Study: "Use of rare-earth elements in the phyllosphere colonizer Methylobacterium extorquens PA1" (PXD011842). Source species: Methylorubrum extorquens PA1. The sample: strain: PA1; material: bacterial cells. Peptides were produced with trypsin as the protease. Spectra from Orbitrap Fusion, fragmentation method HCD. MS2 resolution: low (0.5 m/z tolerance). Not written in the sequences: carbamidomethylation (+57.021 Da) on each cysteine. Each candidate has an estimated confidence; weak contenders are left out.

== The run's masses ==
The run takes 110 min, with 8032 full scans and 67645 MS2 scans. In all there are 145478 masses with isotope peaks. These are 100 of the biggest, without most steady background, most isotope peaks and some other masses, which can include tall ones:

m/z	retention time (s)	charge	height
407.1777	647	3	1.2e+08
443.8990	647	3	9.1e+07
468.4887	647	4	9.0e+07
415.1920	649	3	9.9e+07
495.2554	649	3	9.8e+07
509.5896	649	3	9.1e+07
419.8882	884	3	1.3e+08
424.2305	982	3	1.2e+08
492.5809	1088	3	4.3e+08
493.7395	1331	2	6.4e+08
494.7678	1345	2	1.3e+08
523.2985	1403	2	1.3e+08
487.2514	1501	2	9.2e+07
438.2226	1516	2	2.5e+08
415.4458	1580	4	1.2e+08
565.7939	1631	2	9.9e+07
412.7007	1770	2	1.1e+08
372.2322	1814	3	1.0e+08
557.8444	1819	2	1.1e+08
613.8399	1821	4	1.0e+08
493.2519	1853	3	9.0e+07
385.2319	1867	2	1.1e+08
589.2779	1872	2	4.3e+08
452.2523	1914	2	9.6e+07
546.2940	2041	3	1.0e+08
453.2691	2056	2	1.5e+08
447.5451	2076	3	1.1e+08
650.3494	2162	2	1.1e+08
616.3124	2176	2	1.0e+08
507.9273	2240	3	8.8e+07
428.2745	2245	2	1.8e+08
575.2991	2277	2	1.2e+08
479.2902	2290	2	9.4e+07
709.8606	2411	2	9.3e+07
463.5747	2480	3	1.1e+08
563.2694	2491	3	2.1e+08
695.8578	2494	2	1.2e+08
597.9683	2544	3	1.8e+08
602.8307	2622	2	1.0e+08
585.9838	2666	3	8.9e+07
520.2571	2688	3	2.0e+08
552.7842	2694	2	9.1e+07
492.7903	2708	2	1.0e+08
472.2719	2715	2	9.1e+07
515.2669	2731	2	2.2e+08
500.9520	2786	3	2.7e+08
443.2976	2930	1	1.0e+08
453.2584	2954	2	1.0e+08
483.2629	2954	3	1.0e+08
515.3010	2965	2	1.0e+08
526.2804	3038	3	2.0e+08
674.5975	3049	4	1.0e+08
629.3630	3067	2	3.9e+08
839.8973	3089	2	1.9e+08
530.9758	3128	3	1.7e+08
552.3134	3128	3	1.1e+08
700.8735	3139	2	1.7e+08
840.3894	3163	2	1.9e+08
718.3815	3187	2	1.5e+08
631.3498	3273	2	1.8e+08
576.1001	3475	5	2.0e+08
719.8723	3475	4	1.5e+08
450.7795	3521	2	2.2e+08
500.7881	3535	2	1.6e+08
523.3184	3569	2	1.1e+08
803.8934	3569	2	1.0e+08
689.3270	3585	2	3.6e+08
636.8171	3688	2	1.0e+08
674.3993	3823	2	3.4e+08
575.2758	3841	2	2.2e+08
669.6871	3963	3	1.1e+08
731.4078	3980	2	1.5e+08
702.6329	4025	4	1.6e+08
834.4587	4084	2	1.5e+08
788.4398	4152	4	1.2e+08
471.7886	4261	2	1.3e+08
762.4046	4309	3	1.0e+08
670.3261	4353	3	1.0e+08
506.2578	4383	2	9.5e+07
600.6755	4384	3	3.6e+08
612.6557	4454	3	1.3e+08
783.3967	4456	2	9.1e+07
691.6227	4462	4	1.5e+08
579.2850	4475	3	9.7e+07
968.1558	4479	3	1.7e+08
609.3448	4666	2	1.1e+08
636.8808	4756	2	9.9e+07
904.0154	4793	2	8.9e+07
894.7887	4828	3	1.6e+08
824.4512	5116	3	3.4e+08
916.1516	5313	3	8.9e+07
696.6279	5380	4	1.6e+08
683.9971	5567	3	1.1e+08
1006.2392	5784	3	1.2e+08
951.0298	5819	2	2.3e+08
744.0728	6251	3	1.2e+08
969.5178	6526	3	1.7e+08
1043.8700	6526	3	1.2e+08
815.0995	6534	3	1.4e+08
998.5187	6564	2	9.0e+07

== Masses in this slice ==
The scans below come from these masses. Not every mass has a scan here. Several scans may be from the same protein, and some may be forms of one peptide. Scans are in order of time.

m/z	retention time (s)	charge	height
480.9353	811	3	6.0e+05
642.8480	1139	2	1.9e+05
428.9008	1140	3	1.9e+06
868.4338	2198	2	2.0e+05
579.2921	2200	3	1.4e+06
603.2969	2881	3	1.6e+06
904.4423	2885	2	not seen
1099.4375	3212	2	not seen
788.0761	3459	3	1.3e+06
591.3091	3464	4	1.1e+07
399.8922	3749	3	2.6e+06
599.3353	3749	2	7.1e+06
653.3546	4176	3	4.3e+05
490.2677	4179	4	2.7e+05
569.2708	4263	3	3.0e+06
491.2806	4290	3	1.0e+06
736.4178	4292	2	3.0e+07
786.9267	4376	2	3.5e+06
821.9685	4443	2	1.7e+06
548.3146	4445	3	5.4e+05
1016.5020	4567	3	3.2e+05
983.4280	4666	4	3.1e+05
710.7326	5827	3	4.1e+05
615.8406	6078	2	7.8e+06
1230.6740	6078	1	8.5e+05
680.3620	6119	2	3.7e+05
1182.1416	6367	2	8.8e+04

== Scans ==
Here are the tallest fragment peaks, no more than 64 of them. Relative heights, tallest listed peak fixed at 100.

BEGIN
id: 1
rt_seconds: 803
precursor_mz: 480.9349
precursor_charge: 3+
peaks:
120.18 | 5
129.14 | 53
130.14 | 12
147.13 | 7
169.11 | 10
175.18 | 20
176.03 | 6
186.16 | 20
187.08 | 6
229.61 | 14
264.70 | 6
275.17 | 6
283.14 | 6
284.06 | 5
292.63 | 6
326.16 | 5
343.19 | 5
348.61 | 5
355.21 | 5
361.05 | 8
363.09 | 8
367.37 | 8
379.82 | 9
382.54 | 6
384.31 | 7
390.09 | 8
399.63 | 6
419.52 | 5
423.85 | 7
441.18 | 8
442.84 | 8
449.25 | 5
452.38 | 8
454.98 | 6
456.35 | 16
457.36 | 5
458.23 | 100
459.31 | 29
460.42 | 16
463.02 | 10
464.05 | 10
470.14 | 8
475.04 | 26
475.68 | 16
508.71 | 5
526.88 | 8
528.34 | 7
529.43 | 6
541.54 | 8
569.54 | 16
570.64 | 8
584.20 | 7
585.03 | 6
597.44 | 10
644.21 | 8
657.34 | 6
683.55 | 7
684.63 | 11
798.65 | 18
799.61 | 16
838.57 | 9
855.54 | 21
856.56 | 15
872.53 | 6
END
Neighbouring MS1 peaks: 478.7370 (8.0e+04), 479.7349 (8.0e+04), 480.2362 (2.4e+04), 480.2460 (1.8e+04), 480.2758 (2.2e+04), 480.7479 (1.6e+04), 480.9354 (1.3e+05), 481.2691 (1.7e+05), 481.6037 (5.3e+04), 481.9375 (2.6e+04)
Sequence: RVVTLNDGKPGER 99%
Protein: Formate dehydrogenase (fdh3B, Q84FZ7, Methylorubrum extorquens)
Labelled peaks: 129.14 a1, 175.18 y1, 229.61 y4++, 343.19 y3-H2O, 355.21 b3, 361.05 y3 or b10+++, 379.82 y7++, 456.35 b4, 457.36 b4 isotope, 458.23 y4, 459.31 y4 isotope, 475.04 precursor-H2O+++, 569.54 b11++ or b5, 683.55 b6, 798.65 b7, 855.54 b8, 872.53 y8

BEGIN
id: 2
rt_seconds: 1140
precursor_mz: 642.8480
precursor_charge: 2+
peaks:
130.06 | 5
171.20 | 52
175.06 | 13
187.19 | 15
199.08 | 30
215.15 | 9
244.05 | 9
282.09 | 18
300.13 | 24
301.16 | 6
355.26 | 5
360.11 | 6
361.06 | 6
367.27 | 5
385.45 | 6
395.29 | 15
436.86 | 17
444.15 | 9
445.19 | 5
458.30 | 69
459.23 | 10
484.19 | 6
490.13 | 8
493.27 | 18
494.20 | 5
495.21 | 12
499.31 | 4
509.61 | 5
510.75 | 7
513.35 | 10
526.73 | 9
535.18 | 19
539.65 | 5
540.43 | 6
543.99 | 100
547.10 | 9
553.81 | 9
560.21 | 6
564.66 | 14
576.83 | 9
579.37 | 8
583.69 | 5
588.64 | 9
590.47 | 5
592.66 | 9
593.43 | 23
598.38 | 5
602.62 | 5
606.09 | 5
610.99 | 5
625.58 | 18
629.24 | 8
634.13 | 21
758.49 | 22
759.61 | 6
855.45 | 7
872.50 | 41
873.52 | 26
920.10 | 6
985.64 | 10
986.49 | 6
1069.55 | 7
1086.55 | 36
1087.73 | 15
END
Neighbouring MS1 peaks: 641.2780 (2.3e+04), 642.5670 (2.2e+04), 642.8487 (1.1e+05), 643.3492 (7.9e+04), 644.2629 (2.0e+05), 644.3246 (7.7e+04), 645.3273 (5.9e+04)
Against scan 1, this peptide measures about 156.10 Da lighter. The peaks in common include that scan's y1, y4 and y8. Moved by the same mass: scan 1's b3 to 199.08 (b2 here), b4 to 300.13 (b3 here).
Sequence: VVTLNDGKPGER 99%
Protein: Formate dehydrogenase (fdh3B, Q84FZ7, Methylorubrum extorquens)
Labelled peaks: 171.20 a2, 175.06 y1, 199.08 b2, 282.09 b3-H2O, 300.13 b3, 385.45 a4, 395.29 b4-H2O, 436.86 y8++, 458.30 y4, 459.23 y4 isotope, 493.27 y9++, 499.31 a5, 543.99 y10++, 593.43 y11++, 634.13 precursor-H2O++, 758.49 y7, 759.61 y7 isotope, 855.45 y8-NH3, 872.50 y8, 873.52 y8 isotope, 985.64 y9, 986.49 y9 isotope, 1069.55 y10-NH3, 1086.55 y10, 1087.73 y10 isotope

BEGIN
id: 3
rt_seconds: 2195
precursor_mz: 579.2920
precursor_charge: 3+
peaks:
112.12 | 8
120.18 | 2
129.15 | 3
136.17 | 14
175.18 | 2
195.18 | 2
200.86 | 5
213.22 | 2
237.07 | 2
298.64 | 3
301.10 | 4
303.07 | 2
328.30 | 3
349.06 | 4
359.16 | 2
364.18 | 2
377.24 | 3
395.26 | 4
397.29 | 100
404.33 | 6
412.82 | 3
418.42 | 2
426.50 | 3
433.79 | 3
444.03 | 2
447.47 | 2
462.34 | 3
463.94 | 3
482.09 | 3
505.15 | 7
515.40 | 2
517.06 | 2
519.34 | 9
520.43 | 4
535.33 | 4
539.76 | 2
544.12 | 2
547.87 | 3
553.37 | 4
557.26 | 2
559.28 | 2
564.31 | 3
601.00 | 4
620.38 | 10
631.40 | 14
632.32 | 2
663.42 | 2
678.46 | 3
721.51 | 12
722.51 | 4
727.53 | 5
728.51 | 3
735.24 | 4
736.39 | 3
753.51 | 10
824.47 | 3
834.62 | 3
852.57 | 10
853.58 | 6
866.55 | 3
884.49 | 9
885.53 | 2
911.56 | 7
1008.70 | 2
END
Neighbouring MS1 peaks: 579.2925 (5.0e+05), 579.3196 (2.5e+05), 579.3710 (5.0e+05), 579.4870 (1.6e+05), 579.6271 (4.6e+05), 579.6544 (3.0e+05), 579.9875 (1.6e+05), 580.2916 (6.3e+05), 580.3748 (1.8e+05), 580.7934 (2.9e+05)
Sequence: HGTVSVDGVYTTGSTVR 99%
Protein: Uncharacterized protein (KEC54_09835, A0A1P8QVT3, Methylorubrum extorquens)
Labelled peaks: 136.17 immonium Y, 175.18 y1, 195.18 b2, 395.26 b4, 462.34 y4, 519.34 y5, 520.43 y5 isotope, 553.37 a6, 620.38 y6, 678.46 b7-H2O, 721.51 y7, 722.51 y7 isotope, 753.51 b8, 852.57 b9, 853.58 b9 isotope, 884.49 y8, 885.53 y8 isotope

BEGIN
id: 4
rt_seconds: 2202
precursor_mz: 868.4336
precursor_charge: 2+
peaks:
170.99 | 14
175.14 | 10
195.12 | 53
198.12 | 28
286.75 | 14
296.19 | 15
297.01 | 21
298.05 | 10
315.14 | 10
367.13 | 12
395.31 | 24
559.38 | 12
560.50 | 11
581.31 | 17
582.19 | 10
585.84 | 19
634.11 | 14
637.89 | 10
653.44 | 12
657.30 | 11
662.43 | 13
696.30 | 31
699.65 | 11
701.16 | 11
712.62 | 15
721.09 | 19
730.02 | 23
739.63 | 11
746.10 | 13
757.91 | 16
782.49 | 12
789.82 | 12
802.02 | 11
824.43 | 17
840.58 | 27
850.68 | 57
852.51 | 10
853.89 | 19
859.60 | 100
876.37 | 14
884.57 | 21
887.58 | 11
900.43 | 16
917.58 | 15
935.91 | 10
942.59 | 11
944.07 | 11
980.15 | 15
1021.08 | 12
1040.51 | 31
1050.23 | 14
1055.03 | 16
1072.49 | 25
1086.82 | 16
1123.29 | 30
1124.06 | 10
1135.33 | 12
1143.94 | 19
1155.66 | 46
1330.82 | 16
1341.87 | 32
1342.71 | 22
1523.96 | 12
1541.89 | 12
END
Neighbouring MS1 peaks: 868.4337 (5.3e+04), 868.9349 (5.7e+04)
The same neutral mass as scan 3, at another charge and at about the same time. The peaks in common include that scan's b2, b4, b9, y1 and y8.
Sequence: HGTVSVDGVYTTGSTVR 99%
Protein: Uncharacterized protein (KEC54_09835, A0A1P8QVT3, Methylorubrum extorquens)
Labelled peaks: 175.14 y1, 195.12 b2, 296.19 b3, 367.13 a4, 395.31 b4, 581.31 b6, 696.30 b7, 721.09 y14++, 852.51 b9, 859.60 precursor-H2O++, 884.57 y8, 1040.51 y10, 1155.66 y11, 1341.87 y13, 1342.71 y13 isotope, 1541.89 y15

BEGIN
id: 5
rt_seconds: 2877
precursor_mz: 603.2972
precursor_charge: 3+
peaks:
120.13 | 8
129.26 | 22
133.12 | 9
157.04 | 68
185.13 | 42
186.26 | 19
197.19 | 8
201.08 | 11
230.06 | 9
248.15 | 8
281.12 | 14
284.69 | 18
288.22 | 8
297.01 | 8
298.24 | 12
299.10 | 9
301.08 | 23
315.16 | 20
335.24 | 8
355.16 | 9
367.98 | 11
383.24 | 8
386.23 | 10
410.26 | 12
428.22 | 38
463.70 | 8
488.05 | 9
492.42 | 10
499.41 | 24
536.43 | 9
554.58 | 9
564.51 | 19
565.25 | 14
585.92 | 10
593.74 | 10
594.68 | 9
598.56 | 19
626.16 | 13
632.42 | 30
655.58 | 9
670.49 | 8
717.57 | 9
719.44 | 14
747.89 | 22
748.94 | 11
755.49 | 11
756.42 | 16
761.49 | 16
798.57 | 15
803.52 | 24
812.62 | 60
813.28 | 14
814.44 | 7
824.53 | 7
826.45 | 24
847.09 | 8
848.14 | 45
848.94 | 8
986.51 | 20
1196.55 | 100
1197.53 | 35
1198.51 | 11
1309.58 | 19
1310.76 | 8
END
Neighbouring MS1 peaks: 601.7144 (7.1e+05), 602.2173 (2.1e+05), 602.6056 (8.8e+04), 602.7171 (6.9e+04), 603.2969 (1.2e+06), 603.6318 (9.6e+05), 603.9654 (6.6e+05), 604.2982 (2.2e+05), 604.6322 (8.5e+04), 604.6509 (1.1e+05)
Sequence: LAEGKLPLCAEMCSTK 99%
Protein: Formate dehydrogenase (fdh3B, Q84FZ7, Methylorubrum extorquens)
Labelled peaks: 129.26 y1-H2O, 157.04 a2, 185.13 b2, 335.24 y3, 499.41 b5, 626.16 y5, 655.58 y11++, 719.44 y12++, 747.89 y13++, 755.49 y6, 803.52 y14-H2O++, 812.62 y14++, 826.45 y7, 848.14 y15++, 986.51 y8, 1196.55 y10, 1197.53 y10 isotope, 1309.58 y11, 1310.76 y11 isotope

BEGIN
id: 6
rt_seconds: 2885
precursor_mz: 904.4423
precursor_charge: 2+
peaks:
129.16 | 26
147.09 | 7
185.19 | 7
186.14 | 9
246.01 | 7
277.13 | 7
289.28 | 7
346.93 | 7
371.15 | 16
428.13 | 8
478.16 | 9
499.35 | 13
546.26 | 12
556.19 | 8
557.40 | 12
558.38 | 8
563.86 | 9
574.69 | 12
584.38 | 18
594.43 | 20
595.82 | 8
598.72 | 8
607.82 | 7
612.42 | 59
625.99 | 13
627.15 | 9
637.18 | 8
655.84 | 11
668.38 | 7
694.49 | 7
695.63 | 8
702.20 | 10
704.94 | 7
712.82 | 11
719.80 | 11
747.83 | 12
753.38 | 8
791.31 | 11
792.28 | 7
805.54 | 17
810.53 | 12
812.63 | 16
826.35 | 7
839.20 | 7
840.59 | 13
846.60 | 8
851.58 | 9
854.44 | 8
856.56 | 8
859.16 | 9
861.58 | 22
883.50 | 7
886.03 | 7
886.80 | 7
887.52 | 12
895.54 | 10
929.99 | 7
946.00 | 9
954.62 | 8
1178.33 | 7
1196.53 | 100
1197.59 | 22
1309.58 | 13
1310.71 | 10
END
The same neutral mass as scan 5, at another charge and at about the same time. Shared peaks include scan 5's b2, b5, y7, y10, y11, y13++ and y14++.
Sequence: LAEGKLPLCAEMCSTK 99%
Protein: Formate dehydrogenase (fdh3B, Q84FZ7, Methylorubrum extorquens)
Labelled peaks: 129.16 y1-H2O, 147.09 y1, 185.19 b2, 371.15 b4, 478.16 y4-NH3, 499.35 b5, 584.38 a6, 594.43 b6-H2O, 598.72 y10++, 612.42 b6, 747.83 y13++, 805.54 b8-NH3, 812.63 y14++, 826.35 y7, 895.54 precursor-H2O++, 1196.53 y10, 1197.59 y10 isotope, 1309.58 y11, 1310.71 y11 isotope

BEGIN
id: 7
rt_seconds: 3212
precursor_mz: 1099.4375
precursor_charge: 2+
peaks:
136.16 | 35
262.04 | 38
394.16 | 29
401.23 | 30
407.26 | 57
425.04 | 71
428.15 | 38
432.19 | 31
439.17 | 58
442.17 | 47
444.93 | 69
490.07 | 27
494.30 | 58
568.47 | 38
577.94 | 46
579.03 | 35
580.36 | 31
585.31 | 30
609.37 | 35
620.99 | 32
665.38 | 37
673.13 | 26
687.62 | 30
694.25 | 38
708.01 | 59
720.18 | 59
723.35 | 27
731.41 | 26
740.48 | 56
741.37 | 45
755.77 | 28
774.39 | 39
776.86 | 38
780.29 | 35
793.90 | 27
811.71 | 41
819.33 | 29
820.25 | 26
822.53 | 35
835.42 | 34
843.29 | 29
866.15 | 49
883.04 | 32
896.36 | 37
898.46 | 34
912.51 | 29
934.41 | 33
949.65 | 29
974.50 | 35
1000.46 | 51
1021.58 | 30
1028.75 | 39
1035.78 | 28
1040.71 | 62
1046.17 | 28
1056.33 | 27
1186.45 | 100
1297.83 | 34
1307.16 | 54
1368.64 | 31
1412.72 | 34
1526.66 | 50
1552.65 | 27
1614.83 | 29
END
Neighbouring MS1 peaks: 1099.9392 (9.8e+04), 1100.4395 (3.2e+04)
Sequence: CTYCSGGPEPDFSTAEYEK 99%
Protein: Formate dehydrogenase (fdh3B, Q84FZ7, Methylorubrum extorquens)
Labelled peaks: 136.16 immonium Y, 262.04 b2, 425.04 b3, 439.17 y3, 723.35 y6-NH3, 740.48 y6, 974.50 y8, 1186.45 y10, 1412.72 y12, 1526.66 y14

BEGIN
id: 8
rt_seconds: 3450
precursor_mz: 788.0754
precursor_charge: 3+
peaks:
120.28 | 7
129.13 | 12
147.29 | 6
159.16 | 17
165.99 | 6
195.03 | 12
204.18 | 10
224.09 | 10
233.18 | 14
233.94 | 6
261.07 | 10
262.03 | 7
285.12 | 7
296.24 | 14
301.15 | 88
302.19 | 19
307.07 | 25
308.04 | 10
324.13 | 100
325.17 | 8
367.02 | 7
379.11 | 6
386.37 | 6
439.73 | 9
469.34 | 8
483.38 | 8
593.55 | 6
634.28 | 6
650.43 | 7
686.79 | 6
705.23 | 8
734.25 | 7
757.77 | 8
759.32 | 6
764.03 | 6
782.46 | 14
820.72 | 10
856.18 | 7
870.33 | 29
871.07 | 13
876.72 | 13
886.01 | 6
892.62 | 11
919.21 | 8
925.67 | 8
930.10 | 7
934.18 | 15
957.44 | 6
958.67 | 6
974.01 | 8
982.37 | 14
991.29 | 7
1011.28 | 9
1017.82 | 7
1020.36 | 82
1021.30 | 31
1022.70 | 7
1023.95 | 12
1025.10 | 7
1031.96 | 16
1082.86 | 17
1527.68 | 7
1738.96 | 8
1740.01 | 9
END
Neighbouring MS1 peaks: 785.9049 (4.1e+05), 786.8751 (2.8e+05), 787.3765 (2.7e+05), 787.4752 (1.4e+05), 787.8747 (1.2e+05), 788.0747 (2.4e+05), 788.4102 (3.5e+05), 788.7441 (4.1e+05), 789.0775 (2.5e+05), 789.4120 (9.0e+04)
Sequence: WHPGTNVGMGKDHTLFALVPGK 90%
Protein: Large ribosomal subunit protein bL27 (rpmA, A9VYM7, Methylorubrum extorquens)
Labelled peaks: 120.28 immonium F, 129.13 y1-H2O, 147.29 y1, 159.16 immonium W, 204.18 y2, 296.24 a2, 301.15 y3, 324.13 b2, 757.77 y14++, 782.46 precursor-H2O+++, 892.62 y17++, 925.67 b17++, 934.18 y18-H2O++, 982.37 b18++, 1011.28 y20-H2O++, 1020.36 y20++, 1022.70 b19-H2O++, 1031.96 b19++, 1082.86 y10

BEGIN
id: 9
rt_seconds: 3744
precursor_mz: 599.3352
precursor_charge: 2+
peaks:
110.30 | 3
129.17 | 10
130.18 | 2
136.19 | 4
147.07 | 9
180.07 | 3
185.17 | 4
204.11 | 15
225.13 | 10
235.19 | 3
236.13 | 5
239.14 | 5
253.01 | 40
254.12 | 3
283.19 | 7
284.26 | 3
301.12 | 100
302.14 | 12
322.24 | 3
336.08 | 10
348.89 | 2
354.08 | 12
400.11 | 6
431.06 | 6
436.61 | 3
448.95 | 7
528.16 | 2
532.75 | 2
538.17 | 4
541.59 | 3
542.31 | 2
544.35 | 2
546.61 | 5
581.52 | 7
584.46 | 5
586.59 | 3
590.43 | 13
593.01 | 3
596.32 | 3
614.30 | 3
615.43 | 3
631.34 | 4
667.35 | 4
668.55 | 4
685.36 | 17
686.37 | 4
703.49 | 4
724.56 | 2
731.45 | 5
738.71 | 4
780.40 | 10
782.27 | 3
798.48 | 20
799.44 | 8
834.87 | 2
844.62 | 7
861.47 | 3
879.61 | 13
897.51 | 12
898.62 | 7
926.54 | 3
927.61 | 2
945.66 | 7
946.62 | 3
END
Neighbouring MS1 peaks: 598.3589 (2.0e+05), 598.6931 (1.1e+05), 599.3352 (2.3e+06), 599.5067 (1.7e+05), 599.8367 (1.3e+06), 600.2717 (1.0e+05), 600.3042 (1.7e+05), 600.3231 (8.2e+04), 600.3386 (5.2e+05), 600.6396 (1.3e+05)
Relative to scan 8, the neutral mass is about 1164.55 Da lighter. Shared peaks include scan 8's y1, y2 and y3.
Sequence: DHTLFALVPGK 99%
Protein: Large ribosomal subunit protein bL27 (rpmA, A9VYM7, Methylorubrum extorquens)
Labelled peaks: 129.17 y1-H2O, 147.07 y1, 204.11 y2, 225.13 a2, 235.19 b2-H2O, 253.01 b2, 283.19 y3-H2O, 301.12 y3, 336.08 b3-H2O, 354.08 b3, 400.11 y4, 584.46 y6, 590.43 precursor-H2O++, 596.32 b5-H2O, 614.30 b5, 667.35 b6-H2O, 685.36 b6, 686.37 b6 isotope, 731.45 y7, 780.40 b7-H2O, 798.48 b7, 799.44 b7 isotope, 844.62 y8, 879.61 b8-H2O, 897.51 b8, 898.62 b8 isotope, 945.66 y9, 946.62 y9 isotope

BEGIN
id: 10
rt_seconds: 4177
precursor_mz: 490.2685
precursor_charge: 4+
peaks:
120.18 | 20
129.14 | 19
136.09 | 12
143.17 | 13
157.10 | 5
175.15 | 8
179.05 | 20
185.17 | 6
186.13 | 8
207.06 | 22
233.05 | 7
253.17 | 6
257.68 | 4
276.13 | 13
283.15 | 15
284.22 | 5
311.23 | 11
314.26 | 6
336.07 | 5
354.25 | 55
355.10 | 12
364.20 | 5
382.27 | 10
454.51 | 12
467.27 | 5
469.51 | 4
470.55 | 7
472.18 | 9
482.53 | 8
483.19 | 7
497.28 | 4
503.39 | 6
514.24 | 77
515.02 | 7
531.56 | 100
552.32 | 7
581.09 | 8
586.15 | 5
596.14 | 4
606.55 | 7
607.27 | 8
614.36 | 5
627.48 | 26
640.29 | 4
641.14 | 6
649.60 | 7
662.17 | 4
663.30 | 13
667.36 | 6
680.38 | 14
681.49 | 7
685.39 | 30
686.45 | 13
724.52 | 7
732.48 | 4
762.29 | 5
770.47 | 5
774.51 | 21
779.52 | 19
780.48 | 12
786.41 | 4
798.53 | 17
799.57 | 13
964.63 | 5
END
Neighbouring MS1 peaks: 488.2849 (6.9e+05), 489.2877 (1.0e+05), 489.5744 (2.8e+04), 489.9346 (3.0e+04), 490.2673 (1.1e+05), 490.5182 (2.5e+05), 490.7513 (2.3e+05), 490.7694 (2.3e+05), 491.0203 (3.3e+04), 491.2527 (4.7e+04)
Against scan 9, this peptide measures about 760.39 Da heavier. The peaks in common include that scan's b2, b3, b5, b6 and b7. Shifted by that mass: scan 9's y2 to 964.63 (y8 here).
Sequence: DHTLFALVPGKVQFETR 99%
Protein: Large ribosomal subunit protein bL27 (rpmA, A9VYM7, Methylorubrum extorquens)
Labelled peaks: 120.18 immonium F, 175.15 y1, 253.17 b2, 276.13 y2, 354.25 b3, 355.10 b3 isotope, 454.51 y7++, 467.27 b4, 531.56 y9++, 552.32 y4, 581.09 y10++, 614.36 b5, 663.30 y5-NH3, 667.36 b6-H2O, 680.38 y5, 681.49 y5 isotope, 685.39 b6, 686.45 b6 isotope, 770.47 a7, 779.52 y6, 798.53 b7, 964.63 y8

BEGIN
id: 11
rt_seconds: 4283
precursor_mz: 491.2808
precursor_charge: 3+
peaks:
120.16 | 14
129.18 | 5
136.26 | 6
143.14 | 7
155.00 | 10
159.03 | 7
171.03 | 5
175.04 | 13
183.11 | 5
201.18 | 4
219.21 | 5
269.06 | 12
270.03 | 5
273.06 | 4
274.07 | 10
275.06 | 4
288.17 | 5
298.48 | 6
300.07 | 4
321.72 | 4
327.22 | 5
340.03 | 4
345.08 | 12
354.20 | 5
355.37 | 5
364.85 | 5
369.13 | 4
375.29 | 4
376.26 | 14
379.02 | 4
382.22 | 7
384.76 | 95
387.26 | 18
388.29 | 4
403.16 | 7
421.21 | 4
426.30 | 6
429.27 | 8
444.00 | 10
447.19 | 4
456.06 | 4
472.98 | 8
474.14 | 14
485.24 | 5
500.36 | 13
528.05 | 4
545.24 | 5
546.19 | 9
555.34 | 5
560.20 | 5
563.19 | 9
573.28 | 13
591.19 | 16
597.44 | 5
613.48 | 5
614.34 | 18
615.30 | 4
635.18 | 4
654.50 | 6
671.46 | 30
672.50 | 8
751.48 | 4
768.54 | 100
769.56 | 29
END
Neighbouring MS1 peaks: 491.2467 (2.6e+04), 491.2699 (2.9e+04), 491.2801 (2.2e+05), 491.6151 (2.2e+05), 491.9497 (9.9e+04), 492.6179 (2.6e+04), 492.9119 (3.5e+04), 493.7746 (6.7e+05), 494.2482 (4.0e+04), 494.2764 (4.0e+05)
Sequence: FGSEAVIPGNIIVR 99%
Protein: Large ribosomal subunit protein bL27 (rpmA, A9VYM7, Methylorubrum extorquens)
Labelled peaks: 120.16 immonium F, 175.04 y1, 274.07 y2, 384.76 y7++, 387.26 y3, 388.29 y3 isotope, 403.16 b4-H2O, 421.21 b4, 474.14 b5-H2O, 500.36 y4, 563.19 a6, 573.28 b6-H2O, 591.19 b6 or y11++, 614.34 y5, 615.30 y5 isotope, 671.46 y6, 672.50 y6 isotope, 768.54 y7, 769.56 y7 isotope

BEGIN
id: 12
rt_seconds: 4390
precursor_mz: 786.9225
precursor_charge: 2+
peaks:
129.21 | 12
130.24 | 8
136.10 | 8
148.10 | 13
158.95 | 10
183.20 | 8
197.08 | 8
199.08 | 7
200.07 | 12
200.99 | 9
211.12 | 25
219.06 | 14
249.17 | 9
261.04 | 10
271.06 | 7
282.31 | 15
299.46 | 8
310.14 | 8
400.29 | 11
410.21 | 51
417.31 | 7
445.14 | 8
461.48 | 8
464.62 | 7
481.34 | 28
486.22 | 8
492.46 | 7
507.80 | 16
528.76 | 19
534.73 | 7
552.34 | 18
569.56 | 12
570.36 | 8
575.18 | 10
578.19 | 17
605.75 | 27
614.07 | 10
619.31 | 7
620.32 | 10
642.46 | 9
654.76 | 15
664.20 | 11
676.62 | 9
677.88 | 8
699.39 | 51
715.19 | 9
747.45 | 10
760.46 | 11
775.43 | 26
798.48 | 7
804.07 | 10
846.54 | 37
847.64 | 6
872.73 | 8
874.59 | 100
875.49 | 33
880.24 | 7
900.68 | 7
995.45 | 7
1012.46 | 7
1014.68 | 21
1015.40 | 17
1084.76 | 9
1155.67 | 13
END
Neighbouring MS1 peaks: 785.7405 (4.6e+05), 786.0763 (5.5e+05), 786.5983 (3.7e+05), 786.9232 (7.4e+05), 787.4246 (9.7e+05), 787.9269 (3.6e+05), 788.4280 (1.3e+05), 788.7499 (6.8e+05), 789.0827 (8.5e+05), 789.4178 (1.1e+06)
Sequence: GRDFVTVVPLAQAAE 99%
Protein: Large ribosomal subunit protein bL27 (rpmA, A9VYM7, Methylorubrum extorquens)
Labelled peaks: 148.10 y1, 197.08 b2-NH3, 219.06 y2, 575.18 b5, 642.46 b12++, 677.88 b13++, 699.39 y7, 747.45 a7, 775.43 b7, 798.48 y8, 846.54 a8, 874.59 b8, 875.49 b8 isotope, 1084.76 b10, 1155.67 b11

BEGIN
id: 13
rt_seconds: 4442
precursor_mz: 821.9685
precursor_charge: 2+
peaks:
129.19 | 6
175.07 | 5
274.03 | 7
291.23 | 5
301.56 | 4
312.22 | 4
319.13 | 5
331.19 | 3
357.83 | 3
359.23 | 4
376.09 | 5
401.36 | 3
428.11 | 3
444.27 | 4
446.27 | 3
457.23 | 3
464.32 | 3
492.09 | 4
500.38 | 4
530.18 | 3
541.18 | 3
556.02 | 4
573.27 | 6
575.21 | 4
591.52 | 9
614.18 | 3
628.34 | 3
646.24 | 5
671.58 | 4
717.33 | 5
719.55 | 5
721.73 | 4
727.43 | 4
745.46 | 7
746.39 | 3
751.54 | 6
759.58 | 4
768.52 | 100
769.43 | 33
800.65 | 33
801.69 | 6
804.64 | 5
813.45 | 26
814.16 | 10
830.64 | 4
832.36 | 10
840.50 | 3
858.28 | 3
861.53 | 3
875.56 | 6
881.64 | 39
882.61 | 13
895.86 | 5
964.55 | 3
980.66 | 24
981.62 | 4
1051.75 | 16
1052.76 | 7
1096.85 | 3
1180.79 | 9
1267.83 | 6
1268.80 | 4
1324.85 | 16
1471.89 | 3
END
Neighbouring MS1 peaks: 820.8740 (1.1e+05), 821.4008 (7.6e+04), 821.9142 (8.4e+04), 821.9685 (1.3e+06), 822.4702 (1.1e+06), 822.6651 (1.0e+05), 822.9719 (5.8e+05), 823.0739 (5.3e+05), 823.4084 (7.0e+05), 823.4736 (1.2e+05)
Relative to scan 11, this peptide measures about 171.10 Da heavier. The peaks in common include that scan's y1, y4, y6 and y7.
Sequence: [+43.0058]-KFGSEAVIPGNIIVR 85%; K[+43.0058]FGSEAVIPGNIIVR 5%
Localization is not certain.
Protein: Large ribosomal subunit protein bL27 (rpmA, A9VYM7, Methylorubrum extorquens)
Labelled peaks (first sequence): 175.07 y1, 291.23 a2, 319.13 b2, 359.23 b3-NH3, 446.27 b4-NH3, 500.38 y4, 671.58 y6, 745.46 b7-NH3, 746.39 b7-NH3 isotope, 751.54 y7-NH3, 768.52 y7, 769.43 y7 isotope, 875.56 b8, 881.64 y8, 882.61 y8 isotope, 980.66 y9, 981.62 y9 isotope, 1051.75 y10, 1052.76 y10 isotope, 1180.79 y11, 1267.83 y12, 1268.80 y12 isotope, 1324.85 y13, 1471.89 y14

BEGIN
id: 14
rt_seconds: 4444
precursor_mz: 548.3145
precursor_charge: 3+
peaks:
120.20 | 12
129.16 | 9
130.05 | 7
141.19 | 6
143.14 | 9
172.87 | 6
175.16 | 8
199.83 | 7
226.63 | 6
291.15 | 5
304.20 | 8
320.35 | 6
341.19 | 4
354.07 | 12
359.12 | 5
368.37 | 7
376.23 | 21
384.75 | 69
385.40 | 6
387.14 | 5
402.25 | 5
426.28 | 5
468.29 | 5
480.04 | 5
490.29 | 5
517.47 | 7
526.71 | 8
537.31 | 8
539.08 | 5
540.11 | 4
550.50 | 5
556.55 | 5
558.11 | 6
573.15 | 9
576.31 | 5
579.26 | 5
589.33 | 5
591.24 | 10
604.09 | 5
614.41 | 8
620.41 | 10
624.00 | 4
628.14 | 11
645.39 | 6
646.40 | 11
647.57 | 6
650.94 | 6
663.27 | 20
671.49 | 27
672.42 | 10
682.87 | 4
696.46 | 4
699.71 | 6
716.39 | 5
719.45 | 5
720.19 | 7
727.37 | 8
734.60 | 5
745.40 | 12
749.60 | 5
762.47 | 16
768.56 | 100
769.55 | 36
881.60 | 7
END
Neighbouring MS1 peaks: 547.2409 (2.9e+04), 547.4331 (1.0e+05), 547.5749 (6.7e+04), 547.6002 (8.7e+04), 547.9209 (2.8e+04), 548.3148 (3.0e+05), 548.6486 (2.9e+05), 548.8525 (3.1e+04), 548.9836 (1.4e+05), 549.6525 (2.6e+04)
Sequence: [+43.0058]-KFGSEAVIPGNIIVR 40%; K[+43.0058]FGSEAVIPGNIIVR 15%
Localization is not certain.
Protein: Large ribosomal subunit protein bL27 (rpmA, A9VYM7, Methylorubrum extorquens), if the peptide is right
Labelled peaks (first sequence): 120.20 immonium F, 175.16 y1, 376.23 b3, 384.75 y7++, 591.24 y11++, 614.41 y5, 645.39 b6-H2O, 646.40 b6-NH3, 647.57 b6-NH3 isotope, 663.27 b6, 671.49 y6, 672.42 y6 isotope, 745.40 b7-NH3, 762.47 b7, 768.56 y7, 769.55 y7 isotope, 881.60 y8

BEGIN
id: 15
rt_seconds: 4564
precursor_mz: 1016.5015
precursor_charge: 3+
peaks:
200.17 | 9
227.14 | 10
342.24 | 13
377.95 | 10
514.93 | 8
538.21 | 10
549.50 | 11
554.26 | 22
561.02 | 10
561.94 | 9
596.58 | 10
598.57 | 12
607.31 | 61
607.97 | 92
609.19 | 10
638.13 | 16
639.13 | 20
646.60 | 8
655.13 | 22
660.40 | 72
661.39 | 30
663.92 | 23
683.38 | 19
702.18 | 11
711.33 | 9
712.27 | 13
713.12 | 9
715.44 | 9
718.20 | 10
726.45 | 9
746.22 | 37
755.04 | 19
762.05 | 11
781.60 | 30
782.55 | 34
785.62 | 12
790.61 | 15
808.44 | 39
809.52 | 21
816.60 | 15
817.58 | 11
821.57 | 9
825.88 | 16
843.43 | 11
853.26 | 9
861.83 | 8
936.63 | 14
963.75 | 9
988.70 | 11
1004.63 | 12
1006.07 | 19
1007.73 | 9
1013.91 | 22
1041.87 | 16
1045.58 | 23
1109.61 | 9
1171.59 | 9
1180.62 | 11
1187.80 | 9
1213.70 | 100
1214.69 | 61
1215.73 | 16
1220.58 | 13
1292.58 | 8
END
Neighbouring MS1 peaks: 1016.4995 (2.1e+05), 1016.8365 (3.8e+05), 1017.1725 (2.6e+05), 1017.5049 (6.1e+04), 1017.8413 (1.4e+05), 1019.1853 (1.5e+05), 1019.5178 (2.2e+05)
Sequence: GAAPDPEAVQAGDELSAAAIPAGGDGVPVTTSR 90%
Protein: Lipoprotein (KEC54_10150, A0A1P8QVV4, Methylorubrum extorquens)
Labelled peaks: 200.17 b3, 607.31 y13++, 660.40 y6, 661.39 y6 isotope, 663.92 y14++, 746.22 b16-H2O++, 755.04 b16++, 781.60 b17-H2O++, 790.61 b17++, 808.44 b9, 809.52 b9 isotope, 816.60 y8, 825.88 b18++, 936.63 b10, 1045.58 y11, 1213.70 y13, 1214.69 y13 isotope, 1292.58 b29++

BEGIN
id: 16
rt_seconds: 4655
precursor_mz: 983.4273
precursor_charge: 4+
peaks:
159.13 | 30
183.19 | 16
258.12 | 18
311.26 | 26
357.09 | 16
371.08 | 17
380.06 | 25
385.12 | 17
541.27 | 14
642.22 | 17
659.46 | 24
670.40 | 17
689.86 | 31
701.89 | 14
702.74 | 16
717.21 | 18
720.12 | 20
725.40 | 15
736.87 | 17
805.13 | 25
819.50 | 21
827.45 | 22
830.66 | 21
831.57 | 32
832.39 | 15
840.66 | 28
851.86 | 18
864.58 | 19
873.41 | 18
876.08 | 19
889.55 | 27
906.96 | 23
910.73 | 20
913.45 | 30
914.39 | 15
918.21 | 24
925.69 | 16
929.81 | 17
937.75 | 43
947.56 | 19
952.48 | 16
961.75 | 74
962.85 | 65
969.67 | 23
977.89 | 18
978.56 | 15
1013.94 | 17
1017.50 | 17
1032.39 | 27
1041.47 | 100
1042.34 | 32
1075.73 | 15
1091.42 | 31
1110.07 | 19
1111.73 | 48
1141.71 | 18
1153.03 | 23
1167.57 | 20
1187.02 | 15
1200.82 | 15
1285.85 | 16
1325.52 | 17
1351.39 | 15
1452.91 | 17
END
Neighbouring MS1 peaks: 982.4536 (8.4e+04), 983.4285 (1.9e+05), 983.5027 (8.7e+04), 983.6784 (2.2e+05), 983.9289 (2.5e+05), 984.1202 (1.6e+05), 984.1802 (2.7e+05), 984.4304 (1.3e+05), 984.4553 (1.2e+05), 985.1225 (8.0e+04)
Sequence: SVSMACMHCTDAPCAAVCPVNCFYTTADAVVLHSK 90%
Protein: Formate dehydrogenase (fdh3B, Q84FZ7, Methylorubrum extorquens)
Labelled peaks: 159.13 a2, 371.08 y3, 805.13 b14++, 840.66 b15++, 876.08 b16++, 913.45 y16++, 925.69 b17++, 961.75 y17++, 1041.47 y18++, 1091.42 y19++, 1141.71 y11, 1351.39 b12

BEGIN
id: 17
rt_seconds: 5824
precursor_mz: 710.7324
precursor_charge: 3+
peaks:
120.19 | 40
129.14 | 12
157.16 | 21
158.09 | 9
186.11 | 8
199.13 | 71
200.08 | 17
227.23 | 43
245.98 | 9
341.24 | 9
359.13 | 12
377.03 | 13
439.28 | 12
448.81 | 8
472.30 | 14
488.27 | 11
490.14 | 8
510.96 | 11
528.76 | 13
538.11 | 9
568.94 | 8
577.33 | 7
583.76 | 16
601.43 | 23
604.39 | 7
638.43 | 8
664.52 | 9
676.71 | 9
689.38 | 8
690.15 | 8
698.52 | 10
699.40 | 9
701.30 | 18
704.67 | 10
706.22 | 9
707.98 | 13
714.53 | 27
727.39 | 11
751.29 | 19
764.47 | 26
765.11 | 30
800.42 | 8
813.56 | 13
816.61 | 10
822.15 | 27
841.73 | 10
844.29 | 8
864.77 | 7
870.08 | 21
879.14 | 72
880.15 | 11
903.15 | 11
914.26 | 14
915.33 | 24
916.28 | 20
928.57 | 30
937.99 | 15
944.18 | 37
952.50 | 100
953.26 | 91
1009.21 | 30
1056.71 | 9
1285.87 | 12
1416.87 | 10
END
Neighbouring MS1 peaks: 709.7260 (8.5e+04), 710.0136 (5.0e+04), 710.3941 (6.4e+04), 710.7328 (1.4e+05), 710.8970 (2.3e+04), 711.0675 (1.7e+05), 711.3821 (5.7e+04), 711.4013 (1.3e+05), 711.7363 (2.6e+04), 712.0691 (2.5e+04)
Sequence: LLFNDLETQKDVIELLAR 99%
Protein: Heat-inducible transcription repressor HrcA (hrcA, A0A2N9AZ79, Methylorubrum extorquens)
Labelled peaks: 120.19 immonium F, 157.16 y1-H2O, 199.13 a2, 227.23 b2, 341.24 y3-H2O, 472.30 y4, 488.27 b4, 528.76 y9++ or b9-H2O++, 538.11 b9++, 601.43 y5, 698.52 b6-H2O, 707.98 y12++, 714.53 y6, 764.47 y13++, 813.56 y7, 822.15 y14++, 870.08 y15-H2O++, 879.14 y15++, 928.57 y8, 952.50 y16++, 1009.21 y17++, 1056.71 y9, 1285.87 y11, 1416.87 b12

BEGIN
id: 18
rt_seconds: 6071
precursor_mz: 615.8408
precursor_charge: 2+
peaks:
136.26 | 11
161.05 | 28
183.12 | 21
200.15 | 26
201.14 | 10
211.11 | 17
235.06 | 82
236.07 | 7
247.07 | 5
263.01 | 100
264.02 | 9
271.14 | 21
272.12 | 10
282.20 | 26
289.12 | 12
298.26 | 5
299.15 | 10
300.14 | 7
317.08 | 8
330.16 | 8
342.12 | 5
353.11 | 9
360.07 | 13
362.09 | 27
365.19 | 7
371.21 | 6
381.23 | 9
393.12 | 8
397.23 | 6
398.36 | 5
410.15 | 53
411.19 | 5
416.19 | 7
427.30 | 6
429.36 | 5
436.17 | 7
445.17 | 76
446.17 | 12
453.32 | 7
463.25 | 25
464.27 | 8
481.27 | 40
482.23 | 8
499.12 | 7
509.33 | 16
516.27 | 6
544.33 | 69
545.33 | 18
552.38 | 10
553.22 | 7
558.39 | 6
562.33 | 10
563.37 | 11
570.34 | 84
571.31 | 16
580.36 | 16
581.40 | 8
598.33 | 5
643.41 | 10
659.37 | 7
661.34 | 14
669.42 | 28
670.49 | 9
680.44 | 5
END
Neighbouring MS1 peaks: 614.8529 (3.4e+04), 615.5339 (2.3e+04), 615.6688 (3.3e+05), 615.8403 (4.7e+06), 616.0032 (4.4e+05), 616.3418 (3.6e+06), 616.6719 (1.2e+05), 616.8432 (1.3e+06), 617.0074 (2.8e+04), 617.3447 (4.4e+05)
Sequence: DFVTVVPLAQAA 99%
Protein: Large ribosomal subunit protein bL27 (rpmA, A9VYM7, Methylorubrum extorquens)
Labelled peaks: 161.05 y2, 235.06 a2, 263.01 b2, 271.14 y3-H2O, 289.12 y3, 342.12 y4-H2O, 360.07 y4, 362.09 b3, 445.17 b4-H2O, 446.17 b4-H2O isotope, 463.25 b4, 464.27 b4 isotope, 544.33 b5-H2O, 545.33 b5-H2O isotope, 562.33 b5, 570.34 y6, 571.31 y6 isotope, 643.41 b6-H2O, 661.34 b6, 669.42 y7, 670.49 y7 isotope

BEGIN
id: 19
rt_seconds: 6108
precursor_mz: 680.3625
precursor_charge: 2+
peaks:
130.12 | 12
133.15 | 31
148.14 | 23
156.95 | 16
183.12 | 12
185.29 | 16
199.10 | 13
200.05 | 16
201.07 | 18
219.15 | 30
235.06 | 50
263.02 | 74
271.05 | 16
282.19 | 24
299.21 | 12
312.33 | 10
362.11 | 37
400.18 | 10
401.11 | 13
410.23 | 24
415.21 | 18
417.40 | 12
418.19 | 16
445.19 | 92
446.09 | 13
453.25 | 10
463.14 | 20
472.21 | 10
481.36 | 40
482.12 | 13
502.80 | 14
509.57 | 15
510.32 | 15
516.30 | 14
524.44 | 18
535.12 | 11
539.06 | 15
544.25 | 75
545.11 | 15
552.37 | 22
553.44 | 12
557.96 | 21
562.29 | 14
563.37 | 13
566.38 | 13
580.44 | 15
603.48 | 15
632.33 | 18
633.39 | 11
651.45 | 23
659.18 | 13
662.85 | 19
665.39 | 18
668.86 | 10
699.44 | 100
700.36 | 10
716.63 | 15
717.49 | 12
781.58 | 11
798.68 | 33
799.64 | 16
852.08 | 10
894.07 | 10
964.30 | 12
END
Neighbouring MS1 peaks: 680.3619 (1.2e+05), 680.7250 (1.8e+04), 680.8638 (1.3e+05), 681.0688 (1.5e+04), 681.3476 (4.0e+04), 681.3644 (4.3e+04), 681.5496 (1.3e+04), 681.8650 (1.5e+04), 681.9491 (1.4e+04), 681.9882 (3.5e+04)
Against scan 18, the neutral mass is about 129.04 Da heavier. Recurring here: that scan's b2, b3, b4 and b5. Shifted by that mass: that scan's y3 to 418.19 (y4 here), y6 to 699.44 (y7 here), y7 to 798.68 (y8 here).
Sequence: DFVTVVPLAQAAE 99%
Protein: Large ribosomal subunit protein bL27 (rpmA, A9VYM7, Methylorubrum extorquens)
Labelled peaks: 148.14 y1, 201.07 y2-H2O, 219.15 y2, 235.06 a2, 263.02 b2, 362.11 b3, 400.18 y4-H2O, 418.19 y4, 445.19 b4-H2O, 446.09 b4-H2O isotope, 463.14 b4, 472.21 y5-NH3, 544.25 b5-H2O, 545.11 b5-H2O isotope, 562.29 b5, 699.44 y7, 700.36 y7 isotope, 798.68 y8, 799.64 y8 isotope

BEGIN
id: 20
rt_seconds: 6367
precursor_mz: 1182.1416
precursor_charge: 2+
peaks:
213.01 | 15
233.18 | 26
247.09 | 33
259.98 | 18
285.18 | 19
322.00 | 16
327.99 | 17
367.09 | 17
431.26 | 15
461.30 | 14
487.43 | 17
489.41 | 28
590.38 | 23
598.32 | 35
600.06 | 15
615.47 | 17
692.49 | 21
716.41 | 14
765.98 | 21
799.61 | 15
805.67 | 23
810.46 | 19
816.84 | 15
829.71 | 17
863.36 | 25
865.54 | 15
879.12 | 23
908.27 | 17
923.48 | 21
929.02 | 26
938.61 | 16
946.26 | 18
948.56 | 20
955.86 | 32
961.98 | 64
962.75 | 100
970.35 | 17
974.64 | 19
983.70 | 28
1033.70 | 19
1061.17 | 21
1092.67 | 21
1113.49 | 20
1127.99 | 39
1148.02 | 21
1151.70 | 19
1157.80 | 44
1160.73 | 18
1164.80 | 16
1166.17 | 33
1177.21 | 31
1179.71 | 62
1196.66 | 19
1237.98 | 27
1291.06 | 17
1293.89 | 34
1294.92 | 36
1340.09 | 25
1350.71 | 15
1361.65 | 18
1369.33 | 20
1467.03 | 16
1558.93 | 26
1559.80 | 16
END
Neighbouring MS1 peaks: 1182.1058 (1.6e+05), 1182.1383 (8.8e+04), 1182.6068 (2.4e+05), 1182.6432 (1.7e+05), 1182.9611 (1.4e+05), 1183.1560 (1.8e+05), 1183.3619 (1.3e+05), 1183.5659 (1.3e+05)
Sequence: LVDLPPGLPAGALQEASNFLNAR 60%
Protein: Heat-inducible transcription repressor HrcA (hrcA, A0A2N9AZ79, Methylorubrum extorquens), if the peptide is right
Labelled peaks: 213.01 b2, 327.99 b3, 692.49 b7, 716.41 y6-H2O, 805.67 b8, 961.98 y19++, 1196.66 b13-H2O, 1558.93 y15, 1559.80 y15 isotope

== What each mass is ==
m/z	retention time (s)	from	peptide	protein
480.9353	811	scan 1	RVVTLNDGKPGER	fdh3B
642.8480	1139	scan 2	VVTLNDGKPGER	fdh3B
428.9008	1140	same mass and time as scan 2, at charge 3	VVTLNDGKPGER	fdh3B
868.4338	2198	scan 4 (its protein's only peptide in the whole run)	HGTVSVDGVYTTGSTVR	Uncharacterized protein (A0A1P8QVT3) (rests on one peptide)
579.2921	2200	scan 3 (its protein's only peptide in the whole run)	HGTVSVDGVYTTGSTVR	Uncharacterized protein (A0A1P8QVT3) (rests on one peptide)
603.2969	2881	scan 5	LAEGKLPLCAEMCSTK	fdh3B
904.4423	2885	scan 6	LAEGKLPLCAEMCSTK	fdh3B
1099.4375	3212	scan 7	CTYCSGGPEPDFSTAEYEK	fdh3B
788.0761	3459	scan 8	WHPGTNVGMGKDHTLFALVPGK	rpmA
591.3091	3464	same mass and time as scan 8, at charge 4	WHPGTNVGMGKDHTLFALVPGK	rpmA
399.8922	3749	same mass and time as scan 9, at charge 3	DHTLFALVPGK	rpmA
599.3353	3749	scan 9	DHTLFALVPGK	rpmA
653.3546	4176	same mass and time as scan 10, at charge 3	DHTLFALVPGKVQFETR	rpmA
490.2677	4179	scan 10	DHTLFALVPGKVQFETR	rpmA
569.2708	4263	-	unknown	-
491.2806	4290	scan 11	FGSEAVIPGNIIVR	rpmA
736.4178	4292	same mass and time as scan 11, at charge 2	FGSEAVIPGNIIVR	rpmA
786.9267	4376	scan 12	GRDFVTVVPLAQAAE	rpmA
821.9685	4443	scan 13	[+43.0058]-KFGSEAVIPGNIIVR (site uncertain)	rpmA
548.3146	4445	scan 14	[+43.0058]-KFGSEAVIPGNIIVR (only a guess)	rpmA, if the peptide is right
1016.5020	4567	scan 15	GAAPDPEAVQAGDELSAAAIPAGGDGVPVTTSR	Lipoprotein (A0A1P8QVV4)
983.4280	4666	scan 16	SVSMACMHCTDAPCAAVCPVNCFYTTADAVVLHSK	fdh3B
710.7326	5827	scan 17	LLFNDLETQKDVIELLAR	hrcA
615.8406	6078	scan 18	DFVTVVPLAQAA	rpmA
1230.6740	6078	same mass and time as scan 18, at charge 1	DFVTVVPLAQAA	rpmA
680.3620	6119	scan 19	DFVTVVPLAQAAE	rpmA
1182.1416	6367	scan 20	LVDLPPGLPAGALQEASNFLNAR (uncertain)	hrcA, if the peptide is right

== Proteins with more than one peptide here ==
- Scans 1, 2, 5, 6, 7 and 16: 5 peptides of Formate dehydrogenase (fdh3B, Q84FZ7, Methylorubrum extorquens). These scans cover residues 37-84, 119-137 and 143-158 of its 198 residues.
- Scans 8, 9, 10, 11, 12, 13, 18 and 19: 8 peptides of Large ribosomal subunit protein bL27 (rpmA, A9VYM7, Methylorubrum extorquens). These scans cover residues 25-39, 45-72 and 74-88 of its 88 residues. Scan 14 may belong here too.